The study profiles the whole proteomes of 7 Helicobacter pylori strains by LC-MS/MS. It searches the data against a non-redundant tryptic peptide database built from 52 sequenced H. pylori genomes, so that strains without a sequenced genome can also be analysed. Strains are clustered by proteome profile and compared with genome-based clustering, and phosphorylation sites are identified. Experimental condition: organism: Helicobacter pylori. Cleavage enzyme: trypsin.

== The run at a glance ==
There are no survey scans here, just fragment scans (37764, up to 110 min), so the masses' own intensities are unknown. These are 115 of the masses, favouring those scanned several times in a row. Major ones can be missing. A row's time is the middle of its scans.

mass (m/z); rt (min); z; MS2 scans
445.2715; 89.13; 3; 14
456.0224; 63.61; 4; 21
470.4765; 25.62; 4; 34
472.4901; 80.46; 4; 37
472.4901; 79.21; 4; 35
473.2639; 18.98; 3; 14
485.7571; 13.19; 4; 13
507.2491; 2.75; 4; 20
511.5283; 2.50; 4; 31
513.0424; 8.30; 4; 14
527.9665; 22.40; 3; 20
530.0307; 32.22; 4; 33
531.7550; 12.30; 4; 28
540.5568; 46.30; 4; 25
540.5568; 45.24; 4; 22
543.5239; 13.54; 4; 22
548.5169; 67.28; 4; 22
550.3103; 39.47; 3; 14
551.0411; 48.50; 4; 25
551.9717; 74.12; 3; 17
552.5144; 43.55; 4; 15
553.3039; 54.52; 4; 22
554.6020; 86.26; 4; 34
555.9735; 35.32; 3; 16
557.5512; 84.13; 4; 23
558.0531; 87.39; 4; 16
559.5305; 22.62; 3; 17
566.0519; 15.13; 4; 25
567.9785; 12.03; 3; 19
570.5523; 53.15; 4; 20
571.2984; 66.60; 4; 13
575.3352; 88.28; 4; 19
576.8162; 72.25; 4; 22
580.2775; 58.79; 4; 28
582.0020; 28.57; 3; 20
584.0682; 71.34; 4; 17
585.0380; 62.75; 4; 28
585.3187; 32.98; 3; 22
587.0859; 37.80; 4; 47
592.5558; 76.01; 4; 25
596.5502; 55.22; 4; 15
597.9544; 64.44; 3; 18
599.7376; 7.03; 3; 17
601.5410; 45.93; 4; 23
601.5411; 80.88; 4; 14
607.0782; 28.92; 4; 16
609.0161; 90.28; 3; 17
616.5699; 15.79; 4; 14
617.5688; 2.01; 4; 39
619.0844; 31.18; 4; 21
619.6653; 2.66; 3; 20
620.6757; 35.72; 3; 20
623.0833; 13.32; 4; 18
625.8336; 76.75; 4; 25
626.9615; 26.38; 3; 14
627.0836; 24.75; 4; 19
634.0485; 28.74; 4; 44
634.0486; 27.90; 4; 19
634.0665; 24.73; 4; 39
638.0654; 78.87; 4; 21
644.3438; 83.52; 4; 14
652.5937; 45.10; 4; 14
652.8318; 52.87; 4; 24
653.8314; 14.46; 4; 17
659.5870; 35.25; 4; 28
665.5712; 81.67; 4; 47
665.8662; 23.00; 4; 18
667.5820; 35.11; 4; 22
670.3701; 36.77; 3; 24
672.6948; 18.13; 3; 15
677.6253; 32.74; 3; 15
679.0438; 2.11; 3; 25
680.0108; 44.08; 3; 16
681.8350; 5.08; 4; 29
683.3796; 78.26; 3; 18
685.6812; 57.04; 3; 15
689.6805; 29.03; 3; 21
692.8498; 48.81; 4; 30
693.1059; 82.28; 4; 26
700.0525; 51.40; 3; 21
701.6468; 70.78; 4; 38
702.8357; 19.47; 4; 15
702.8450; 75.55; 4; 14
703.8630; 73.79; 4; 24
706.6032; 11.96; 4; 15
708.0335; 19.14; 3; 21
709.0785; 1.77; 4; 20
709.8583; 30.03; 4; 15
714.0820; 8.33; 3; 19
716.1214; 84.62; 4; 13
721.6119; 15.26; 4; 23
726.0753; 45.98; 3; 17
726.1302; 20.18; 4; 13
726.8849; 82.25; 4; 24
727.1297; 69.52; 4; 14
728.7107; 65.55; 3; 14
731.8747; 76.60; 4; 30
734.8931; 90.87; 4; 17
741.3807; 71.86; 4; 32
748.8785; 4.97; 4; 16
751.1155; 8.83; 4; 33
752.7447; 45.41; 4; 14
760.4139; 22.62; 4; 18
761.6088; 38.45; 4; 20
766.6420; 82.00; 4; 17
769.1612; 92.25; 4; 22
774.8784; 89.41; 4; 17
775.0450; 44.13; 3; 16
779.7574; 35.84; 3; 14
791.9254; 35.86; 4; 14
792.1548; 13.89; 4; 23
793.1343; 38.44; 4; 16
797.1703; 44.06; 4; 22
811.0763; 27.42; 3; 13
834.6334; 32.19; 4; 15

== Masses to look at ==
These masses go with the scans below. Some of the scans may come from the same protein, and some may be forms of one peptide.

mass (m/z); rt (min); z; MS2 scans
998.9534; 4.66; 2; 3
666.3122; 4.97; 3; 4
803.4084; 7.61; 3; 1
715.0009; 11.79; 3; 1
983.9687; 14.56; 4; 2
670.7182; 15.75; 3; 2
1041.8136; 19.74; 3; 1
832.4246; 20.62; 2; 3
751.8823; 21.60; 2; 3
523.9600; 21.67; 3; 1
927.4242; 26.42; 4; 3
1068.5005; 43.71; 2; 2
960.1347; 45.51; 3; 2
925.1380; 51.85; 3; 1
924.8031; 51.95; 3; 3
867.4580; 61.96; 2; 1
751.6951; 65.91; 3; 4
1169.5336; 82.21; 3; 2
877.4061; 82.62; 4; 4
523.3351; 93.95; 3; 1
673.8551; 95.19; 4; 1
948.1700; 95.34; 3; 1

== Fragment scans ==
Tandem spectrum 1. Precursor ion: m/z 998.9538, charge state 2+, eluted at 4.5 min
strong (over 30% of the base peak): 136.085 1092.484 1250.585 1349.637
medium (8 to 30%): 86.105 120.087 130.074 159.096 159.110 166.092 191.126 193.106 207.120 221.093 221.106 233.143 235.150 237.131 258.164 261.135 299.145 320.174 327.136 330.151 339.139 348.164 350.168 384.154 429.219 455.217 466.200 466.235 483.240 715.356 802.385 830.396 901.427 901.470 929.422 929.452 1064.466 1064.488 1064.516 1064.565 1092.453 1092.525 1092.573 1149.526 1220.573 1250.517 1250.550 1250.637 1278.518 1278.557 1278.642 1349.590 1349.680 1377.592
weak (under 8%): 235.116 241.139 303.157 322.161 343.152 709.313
Match: YYRPYSVYWVYGYAF - very likely, 90%
Ion assignments: 159.096 (imm(W)), 299.145 (a2), 327.136 (b2), 483.240 (b3), 830.396 (b6), 901.470 (a7), 929.452 (b7), 1092.525 (b8)

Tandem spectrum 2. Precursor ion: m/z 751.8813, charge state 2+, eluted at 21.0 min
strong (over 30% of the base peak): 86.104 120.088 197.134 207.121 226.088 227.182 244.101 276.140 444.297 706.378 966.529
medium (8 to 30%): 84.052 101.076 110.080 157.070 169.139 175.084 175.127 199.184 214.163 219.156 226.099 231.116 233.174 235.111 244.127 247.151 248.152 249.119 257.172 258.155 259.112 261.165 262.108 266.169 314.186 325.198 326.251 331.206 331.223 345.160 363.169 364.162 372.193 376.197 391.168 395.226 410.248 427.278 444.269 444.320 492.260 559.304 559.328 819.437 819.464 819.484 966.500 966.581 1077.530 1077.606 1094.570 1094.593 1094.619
Match: SSSFQFLFDLGVR - near certain, 99%
Ion assignments: 262.108 (b3), 314.186 (y3-NH3), 331.206 (y3), 391.168 (b4-H2O), 410.248 (y7++), 444.297 (y4), 559.328 (y5), 706.378 (y6), 819.464 (y7), 966.529 (y8), 1094.593 (y9)

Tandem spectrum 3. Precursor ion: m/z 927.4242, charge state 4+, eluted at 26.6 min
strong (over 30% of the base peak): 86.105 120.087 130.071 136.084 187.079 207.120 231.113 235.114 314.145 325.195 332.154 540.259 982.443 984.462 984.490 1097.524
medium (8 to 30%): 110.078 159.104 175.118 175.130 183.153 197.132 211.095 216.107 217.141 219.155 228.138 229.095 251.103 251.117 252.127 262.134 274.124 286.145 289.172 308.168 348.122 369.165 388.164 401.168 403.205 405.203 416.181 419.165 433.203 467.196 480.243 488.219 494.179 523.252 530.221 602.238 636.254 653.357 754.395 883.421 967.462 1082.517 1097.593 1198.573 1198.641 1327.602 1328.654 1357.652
Match: ADYLFNNGVHSWSFTNPLNTTETITETLHNNR - very likely, 90%
Ion assignments: 175.118 (y1), 403.205 (y3), 540.259 (y4), 653.357 (y5), 754.395 (y6), 883.421 (y7), 967.462 (y8-NH3), 984.490 (y8), 1198.641 (y10)

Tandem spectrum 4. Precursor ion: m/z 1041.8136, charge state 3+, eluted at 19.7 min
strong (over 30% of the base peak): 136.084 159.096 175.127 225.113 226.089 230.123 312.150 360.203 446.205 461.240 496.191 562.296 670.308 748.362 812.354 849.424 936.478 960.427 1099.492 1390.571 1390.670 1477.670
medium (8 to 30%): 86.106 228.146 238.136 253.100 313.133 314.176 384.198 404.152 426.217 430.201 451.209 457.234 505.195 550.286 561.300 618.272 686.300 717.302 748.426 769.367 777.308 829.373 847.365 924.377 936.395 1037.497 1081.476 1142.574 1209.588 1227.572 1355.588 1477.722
Match: TQISSNDTLLSMINQSYKYSTWTTNAR - very likely, 90%
Ion assignments: 228.146 (y2-H2O), 360.203 (y3), 446.205 (SMIN internal), 461.240 (y4), 562.296 (y5), 748.362 (y6), 829.373 (b8-H2O), 847.365 (b8), 849.424 (y7), 1142.574 (b11-H2O), 1209.588 (y10-H2O), 1390.670 (y11), 1477.722 (y12)

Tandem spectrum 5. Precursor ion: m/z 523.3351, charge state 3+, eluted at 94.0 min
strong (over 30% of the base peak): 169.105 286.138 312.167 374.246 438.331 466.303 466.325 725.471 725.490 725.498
Match: LGDFILAIPALIALK - toss-up, 60%
Ion assignments: 286.138 (b3), 374.246 (FIL internal), 466.303 (PALIA internal), 725.490 (y7)

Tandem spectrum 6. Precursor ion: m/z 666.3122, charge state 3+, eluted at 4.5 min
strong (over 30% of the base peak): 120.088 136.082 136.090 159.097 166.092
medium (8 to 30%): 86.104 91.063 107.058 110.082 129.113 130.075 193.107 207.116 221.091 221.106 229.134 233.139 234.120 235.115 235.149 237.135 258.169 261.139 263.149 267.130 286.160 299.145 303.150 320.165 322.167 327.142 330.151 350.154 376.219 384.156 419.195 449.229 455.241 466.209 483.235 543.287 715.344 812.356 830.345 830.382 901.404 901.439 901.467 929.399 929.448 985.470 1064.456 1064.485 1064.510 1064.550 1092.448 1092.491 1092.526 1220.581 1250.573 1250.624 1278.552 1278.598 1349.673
Same neutral mass as scan 1, in a different charge state and at about the same time. Recurring here: scan 1's b3, b6, b7 and b8.
Match: YYRPYSVYWVYGYAF - very likely, 90%
Ion assignments: 129.113 (imm(R)), 455.241 (a3), 466.209 (b3-NH3), 483.235 (b3), 830.382 (b6), 929.448 (b7), 1092.526 (b8), 1278.598 (b9)

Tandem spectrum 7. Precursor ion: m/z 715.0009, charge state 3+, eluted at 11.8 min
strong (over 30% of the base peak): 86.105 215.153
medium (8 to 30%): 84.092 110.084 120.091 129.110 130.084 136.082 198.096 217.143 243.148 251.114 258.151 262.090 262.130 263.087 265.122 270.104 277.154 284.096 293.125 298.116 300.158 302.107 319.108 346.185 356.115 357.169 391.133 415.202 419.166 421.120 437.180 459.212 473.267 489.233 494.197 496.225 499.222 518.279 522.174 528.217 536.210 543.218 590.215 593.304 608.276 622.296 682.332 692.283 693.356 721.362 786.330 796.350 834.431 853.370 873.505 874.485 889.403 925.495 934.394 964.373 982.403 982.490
Match: TC[Carbamidomethyl]EMLGIELLEGDYELEK with an M+1 precursor - toss-up, 55%
Ion assignments: 258.151 (y2-H2O), 262.090 (b2), 391.133 (b3), 518.279 (y4), 522.174 (b4), 692.283 (b6), 934.394 (b8)

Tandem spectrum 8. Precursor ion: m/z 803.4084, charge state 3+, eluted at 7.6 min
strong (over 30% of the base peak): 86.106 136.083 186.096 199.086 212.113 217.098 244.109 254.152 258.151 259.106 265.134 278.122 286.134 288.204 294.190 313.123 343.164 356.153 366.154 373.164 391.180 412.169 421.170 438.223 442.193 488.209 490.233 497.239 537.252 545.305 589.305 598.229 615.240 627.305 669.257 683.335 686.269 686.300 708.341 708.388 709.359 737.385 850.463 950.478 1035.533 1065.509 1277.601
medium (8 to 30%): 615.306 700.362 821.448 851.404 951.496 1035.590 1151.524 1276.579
Match: VDQFVILEENSVGQISLENFK - very likely, 90%
Ion assignments: 343.164 (b3), 490.233 (b4), 589.305 (b5), 737.385 (y6), 850.463 (y7), 951.496 (y17-NH3++), 1035.533 (y9)

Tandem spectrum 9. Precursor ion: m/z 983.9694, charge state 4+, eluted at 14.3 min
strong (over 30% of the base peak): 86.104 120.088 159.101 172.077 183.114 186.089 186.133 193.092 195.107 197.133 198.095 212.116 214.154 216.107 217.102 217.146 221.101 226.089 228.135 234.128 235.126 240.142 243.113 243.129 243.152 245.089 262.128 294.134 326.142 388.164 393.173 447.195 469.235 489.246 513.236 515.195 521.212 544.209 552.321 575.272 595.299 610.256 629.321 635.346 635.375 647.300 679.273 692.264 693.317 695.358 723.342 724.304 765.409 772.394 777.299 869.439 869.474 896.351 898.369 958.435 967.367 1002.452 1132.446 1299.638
Match: AGLQNSWMNFIVNNGNLNVTNANFSNQTPHGGFNLK - toss-up, 60%
Ion assignments: 214.154 (a3), 635.346 (y6), 869.474 (y8), 1002.452 (b9), 1299.638 (y12)

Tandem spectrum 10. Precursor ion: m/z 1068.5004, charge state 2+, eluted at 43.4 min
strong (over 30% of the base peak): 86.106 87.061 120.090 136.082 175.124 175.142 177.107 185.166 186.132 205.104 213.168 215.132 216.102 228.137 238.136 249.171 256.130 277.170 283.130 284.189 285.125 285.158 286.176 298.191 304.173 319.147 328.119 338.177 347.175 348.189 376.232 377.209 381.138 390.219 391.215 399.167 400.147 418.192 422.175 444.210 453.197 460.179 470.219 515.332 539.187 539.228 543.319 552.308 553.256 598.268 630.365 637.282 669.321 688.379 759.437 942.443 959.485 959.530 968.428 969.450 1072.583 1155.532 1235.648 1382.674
Match: [Gln->pyro-Glu]-QGDPGTSQFYLSLEDNLLR - very likely, 90%
Ion assignments: 381.138 (b4), 515.332 (y4), 630.365 (y5), 959.530 (y8), 1072.583 (y9), 1235.648 (y10)

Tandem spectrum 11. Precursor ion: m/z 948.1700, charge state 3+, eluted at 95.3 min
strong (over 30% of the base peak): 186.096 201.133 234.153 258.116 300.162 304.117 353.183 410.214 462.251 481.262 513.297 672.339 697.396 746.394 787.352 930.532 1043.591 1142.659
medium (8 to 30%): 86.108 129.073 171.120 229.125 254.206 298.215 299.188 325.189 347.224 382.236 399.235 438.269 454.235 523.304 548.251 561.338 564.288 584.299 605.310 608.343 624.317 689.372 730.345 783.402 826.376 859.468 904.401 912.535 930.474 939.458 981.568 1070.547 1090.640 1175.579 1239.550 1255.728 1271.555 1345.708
Match: EQIGITDSMLSVAQNIVLALGQVDLSK - very likely, 90%
Ion assignments: 347.224 (y3), 353.183 (b3-H2O), 462.251 (y4), 513.297 (y10-H2O++), 624.317 (b6-H2O), 672.339 (y6-NH3), 689.372 (y6), 746.394 (y7), 826.376 (b8-H2O), 859.468 (y8), 1043.591 (y10), 1142.659 (y11), 1255.728 (y12)

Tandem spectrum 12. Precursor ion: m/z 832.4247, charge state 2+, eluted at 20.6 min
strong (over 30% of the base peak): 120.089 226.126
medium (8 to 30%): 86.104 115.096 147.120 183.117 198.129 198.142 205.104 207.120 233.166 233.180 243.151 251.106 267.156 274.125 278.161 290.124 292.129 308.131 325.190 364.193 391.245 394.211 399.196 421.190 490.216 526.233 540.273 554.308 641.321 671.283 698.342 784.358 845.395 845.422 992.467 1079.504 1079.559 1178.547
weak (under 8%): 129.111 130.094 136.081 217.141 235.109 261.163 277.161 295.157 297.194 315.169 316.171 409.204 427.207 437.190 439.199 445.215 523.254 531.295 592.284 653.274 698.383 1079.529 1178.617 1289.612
Match: FLPQVSFFGSYIMK - toss-up, 50% or FLPQVSFFGSYLMK - toss-up, 50%
Ion assignments (top candidate): 233.166 (a2), 243.151 (b2-H2O), 261.163 (b2), 278.161 (y2), 391.245 (y3), 540.273 (y9++), 554.308 (y4), 641.321 (y5), 698.342 (y6), 845.422 (y7), 1079.529 (y9), 1178.617 (y10), 1289.612 (y11-NH3)

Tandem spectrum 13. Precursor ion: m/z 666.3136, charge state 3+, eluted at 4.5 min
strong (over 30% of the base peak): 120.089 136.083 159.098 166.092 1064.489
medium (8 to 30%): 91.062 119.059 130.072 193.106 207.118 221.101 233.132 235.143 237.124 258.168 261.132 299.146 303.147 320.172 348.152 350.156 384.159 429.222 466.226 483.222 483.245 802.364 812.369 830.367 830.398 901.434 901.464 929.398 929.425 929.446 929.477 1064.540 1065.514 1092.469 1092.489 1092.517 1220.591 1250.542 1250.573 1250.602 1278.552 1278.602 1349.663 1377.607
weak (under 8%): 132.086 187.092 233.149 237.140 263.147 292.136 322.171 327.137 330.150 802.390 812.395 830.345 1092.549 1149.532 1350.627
The same precursor as scan 6 and at about the same time. Shared peaks include that scan's b6, b7, b8 and b9.
Match: YYRPYSVYWVYGYAF - very likely, 90%
Ion assignments: 237.124 (y2), 327.137 (b2), 802.390 (a6), 812.369 (b6-H2O), 830.398 (b6), 901.464 (a7), 929.446 (b7), 1092.517 (b8), 1250.602 (a9), 1278.602 (b9)

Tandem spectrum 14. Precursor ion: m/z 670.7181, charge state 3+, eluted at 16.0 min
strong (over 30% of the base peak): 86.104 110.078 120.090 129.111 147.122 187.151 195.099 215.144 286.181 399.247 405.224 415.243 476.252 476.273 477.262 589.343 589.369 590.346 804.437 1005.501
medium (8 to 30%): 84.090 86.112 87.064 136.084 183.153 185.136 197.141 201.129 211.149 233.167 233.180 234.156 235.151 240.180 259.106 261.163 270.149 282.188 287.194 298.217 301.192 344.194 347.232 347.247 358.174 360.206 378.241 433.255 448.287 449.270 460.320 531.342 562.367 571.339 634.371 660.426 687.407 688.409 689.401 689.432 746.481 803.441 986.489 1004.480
Match: HGPIALVDSN[Deamidated]LFTIALLSK - toss-up, 45% or HGPIALVDSNLFTIALLSK with an M+1 precursor - long shot, 35%
Ion assignments (top candidate): 347.232 (y3), 405.224 (b4), 460.320 (y4), 476.252 (b5), 531.342 (y5), 571.339 (b6-H2O), 589.343 (b6), 688.409 (b7), 803.441 (b8), 1005.501 (b10)

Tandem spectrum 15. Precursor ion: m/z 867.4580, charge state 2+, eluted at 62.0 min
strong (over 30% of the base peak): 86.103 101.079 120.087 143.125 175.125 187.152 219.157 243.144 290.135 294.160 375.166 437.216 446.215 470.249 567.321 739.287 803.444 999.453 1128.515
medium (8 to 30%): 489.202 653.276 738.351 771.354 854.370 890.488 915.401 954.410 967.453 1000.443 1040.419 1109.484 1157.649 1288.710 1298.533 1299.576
Match: M[Oxidation]NLAMQLLALEIAMR - very likely, 90%
Ion assignments: 375.166 (b3), 446.215 (b4), 803.444 (y7), 1157.649 (y10), 1288.710 (y11)

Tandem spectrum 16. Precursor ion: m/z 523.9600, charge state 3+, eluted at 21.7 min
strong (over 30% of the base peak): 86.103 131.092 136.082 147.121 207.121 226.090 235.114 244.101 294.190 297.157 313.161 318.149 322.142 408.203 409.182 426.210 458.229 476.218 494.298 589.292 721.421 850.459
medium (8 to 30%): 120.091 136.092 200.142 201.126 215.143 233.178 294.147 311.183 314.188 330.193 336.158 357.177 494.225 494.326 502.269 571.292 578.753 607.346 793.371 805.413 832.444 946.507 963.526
Match: SAYATLLENISLFK - very likely, 90%
Ion assignments: 294.147 (a3), 322.142 (b3), 336.158 (YAT internal), 357.177 (LEN internal), 476.218 (b5-H2O), 494.225 (b5), 494.298 (y4), 589.292 (b6-H2O), 721.421 (y6), 832.444 (y7-H2O), 850.459 (y7), 946.507 (y8-NH3)

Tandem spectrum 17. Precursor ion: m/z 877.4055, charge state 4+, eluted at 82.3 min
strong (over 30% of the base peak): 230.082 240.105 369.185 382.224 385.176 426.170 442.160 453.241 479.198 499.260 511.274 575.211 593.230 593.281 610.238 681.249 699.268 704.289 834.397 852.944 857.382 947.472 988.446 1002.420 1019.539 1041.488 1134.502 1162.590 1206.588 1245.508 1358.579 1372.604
Match: DNETFHLMEQLATQGAEANISMQLIQMEGEK - toss-up, 60%
Ion assignments: 442.160 (b4-H2O), 499.260 (TFHL internal), 704.289 (y6-NH3), 834.397 (y7), 857.382 (b7), 947.472 (y8), 1206.588 (y10), 1245.508 (b10), 1358.579 (b11)

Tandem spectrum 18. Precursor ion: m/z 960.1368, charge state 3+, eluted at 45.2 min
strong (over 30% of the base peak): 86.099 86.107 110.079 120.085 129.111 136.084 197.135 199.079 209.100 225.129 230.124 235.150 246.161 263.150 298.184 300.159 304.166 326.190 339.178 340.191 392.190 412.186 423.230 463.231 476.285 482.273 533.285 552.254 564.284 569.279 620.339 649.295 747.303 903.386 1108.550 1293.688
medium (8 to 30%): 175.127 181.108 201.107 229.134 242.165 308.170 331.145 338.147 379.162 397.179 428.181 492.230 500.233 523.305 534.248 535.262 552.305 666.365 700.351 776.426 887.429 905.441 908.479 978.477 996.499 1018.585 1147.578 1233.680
Match: IPVWVANFALANYGSGALMGVPAC[Carbamidomethyl]DER - toss-up, 60%
Ion assignments: 86.099 (imm(L/I)), 304.166 (y2), 747.303 (y6), 903.386 (y8)

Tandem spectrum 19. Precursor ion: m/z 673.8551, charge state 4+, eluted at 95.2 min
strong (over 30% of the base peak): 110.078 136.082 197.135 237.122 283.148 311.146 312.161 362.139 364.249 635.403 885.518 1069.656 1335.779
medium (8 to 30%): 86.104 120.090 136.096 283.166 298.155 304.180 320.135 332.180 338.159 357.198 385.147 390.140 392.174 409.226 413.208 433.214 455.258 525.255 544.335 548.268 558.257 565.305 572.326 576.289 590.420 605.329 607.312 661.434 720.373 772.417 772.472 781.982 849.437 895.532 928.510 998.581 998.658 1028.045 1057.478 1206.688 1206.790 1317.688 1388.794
Match: YFMPVDTYIGGIEHAILHLLYAR - very likely, 90%
Ion assignments: 283.148 (a2), 409.226 (y3), 885.518 (y7), 1028.045 (y18++), 1069.656 (y9), 1206.688 (y10), 1335.779 (y11)

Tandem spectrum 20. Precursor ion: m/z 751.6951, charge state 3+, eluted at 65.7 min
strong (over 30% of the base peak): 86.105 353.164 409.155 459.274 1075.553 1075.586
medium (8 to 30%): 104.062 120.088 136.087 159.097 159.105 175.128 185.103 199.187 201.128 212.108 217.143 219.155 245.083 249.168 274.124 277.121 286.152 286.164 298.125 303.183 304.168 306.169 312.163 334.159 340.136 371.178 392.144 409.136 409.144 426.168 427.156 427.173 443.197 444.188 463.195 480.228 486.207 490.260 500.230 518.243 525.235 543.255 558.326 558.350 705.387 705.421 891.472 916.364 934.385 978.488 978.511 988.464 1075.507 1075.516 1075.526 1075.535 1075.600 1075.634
Match: QNNSVFEDMIPSWFVGVAGR - very likely, 90%
Ion assignments: 286.152 (y3-NH3), 303.183 (y3), 392.144 (FED internal), 426.168 (b4-H2O), 427.156 (b4-NH3), 444.188 (b4), 459.274 (y5), 525.235 (b5-H2O), 543.255 (b5), 558.326 (y6), 891.472 (y8), 916.364 (b8-H2O), 934.385 (b8), 978.511 (y9), 1075.553 (y10)

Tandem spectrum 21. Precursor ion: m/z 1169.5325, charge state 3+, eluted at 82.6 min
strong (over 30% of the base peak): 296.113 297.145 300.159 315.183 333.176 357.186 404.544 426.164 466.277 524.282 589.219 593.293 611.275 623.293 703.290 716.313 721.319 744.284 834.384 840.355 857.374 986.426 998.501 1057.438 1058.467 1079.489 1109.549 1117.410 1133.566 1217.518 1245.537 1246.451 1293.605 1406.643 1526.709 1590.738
Match: DNETFHLMEQLATQGAEANISMQLIQMEGEK - toss-up, 60%
Ion assignments: 333.176 (y3), 589.219 (b5-H2O), 721.319 (y6), 744.284 (b6), 840.355 (b7-NH3), 857.374 (b7), 1217.518 (a10), 1245.537 (b10), 1293.605 (y11)

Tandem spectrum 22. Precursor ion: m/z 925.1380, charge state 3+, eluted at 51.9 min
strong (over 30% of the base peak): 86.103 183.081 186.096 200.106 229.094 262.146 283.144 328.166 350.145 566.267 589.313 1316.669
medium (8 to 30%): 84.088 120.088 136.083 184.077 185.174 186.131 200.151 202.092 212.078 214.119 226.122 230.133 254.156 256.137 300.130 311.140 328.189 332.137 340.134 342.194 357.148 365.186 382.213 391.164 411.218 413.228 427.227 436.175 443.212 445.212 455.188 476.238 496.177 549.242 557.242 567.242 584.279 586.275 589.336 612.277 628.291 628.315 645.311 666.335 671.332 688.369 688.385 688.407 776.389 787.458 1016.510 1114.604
Match: AQFDSLIGNANNLVSNVNN[Deamidated]VVLDVDK - toss-up, 40% or AQFDSLIGNANNLVSN[Deamidated]VNNVVLDVDK - long shot, 30% or AQFDSLIGNANNLVSNVN[Deamidated]NVVLDVDK - long shot, 20%
Ion assignments (top candidate): 200.106 (b2), 476.238 (y4), 589.313 (y5), 688.385 (y6), 787.458 (y7), 1016.510 (y9), 1316.669 (y12)

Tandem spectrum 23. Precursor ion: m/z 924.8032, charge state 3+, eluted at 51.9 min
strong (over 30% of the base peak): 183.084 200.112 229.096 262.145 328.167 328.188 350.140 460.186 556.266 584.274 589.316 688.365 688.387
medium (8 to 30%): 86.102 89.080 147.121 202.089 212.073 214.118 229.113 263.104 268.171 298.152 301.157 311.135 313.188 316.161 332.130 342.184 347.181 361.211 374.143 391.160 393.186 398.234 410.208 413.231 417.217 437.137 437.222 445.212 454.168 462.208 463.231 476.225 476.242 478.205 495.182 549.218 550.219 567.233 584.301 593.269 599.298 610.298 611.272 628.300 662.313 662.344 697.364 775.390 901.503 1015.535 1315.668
Match: AQFDSLIGNANNLVSNVNNVVLDVDK - very likely, 90%
Ion assignments: 361.211 (y3), 476.242 (y4), 589.316 (y5), 662.313 (b6), 688.387 (y6), 775.390 (b7), 901.503 (y8), 1015.535 (y9), 1315.668 (y12)

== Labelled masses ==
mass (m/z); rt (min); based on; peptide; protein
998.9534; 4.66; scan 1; YYRPYSVYWVYGYAF; a variant or close relative of Outer membrane protein (A0AAE5NZL7)
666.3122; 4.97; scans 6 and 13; YYRPYSVYWVYGYAF; a variant or close relative of Outer membrane protein (A0AAE5NZL7)
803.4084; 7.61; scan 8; VDQFVILEENSVGQISLENFK; glmS
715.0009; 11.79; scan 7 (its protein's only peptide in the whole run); TC[Carbamidomethyl]EMLGIELLEGDYELEK with an M+1 precursor (uncertain); queH, if the peptide is right (rests on one peptide)
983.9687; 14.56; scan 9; AGLQNSWMNFIVNNGNLNVTNANFSNQTPHGGFNLK (uncertain); Vacuolating cytotoxin autotransporter (A0AAD1G3Y1), if the peptide is right
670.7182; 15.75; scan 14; HGPIALVDSN[Deamidated]LFTIALLSK (uncertain); glmS
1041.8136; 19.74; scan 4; TQISSNDTLLSMINQSYKYSTWTTNAR; a variant or close relative of Vacuolating cytotoxin autotransporter (A0AAD1G3Y1)
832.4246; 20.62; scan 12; FLPQVSFFGSYIMK (I or L uncertain); Lipase (A0A1A9HG68)
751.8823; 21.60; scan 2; SSSFQFLFDLGVR; Outer membrane protein (A0AAC8N1D3)
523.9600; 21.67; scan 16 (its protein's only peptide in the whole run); SAYATLLENISLFK; 16S rRNA (Guanine(966)-N(2))-methyltransferase RsmD (A0AB36KCH6) (rests on one peptide)
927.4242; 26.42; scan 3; ADYLFNNGVHSWSFTNPLNTTETITETLHNNR; a variant or close relative of Vacuolating cytotoxin autotransporter (A0AAD1G3Y1)
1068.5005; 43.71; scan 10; [Gln->pyro-Glu]-QGDPGTSQFYLSLEDNLLR; secA
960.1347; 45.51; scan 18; IPVWVANFALANYGSGALMGVPAC[Carbamidomethyl]DER (uncertain); leuS, if the peptide is right
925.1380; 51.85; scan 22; AQFDSLIGNANNLVSNVNN[Deamidated]VVLDVDK (site uncertain); MCE family protein (A0A7K1P076)
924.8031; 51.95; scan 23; AQFDSLIGNANNLVSNVNNVVLDVDK; MCE family protein (A0A7K1P076)
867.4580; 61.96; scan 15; M[Oxidation]NLAMQLLALEIAMR; glmS
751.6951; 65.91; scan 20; QNNSVFEDMIPSWFVGVAGR; Lipase (A0A1A9HG68)
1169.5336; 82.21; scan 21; DNETFHLMEQLATQGAEANISMQLIQMEGEK (uncertain); lepB, if the peptide is right
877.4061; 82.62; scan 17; DNETFHLMEQLATQGAEANISMQLIQMEGEK (uncertain); lepB, if the peptide is right
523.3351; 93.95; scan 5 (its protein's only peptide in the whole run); LGDFILAIPALIALK (uncertain); Heptosyltransferase (A0A1A9HDX6), if the peptide is right (rests on one peptide)
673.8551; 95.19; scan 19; YFMPVDTYIGGIEHAILHLLYAR; leuS
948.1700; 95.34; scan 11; EQIGITDSMLSVAQNIVLALGQVDLSK; a variant or close relative of Outer membrane protein (A0AAC8N1D3)

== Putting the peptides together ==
- Scans 2 and 11: 2 peptides of Outer membrane protein (C2842_01315, A0AAC8N1D3) or of its close relatives.
- Scans 3 and 4: 2 peptides of Vacuolating cytotoxin autotransporter (vacA_1, A0AAD1G3Y1) or of its close relatives. Scan 9 may belong here too.
- Scans 8, 14 and 15: 3 peptides of Glutamine--fructose-6-phosphate aminotransferase [isomerizing] (glmS, Q9ZJ94). These scans cover residues 201-221, 496-514 and 565-579 of its 597 residues.
- Scans 12 and 20: 2 peptides of Lipase (AA977_06590, A0A1A9HG68). These scans cover residues 356-389 of its 515 residues.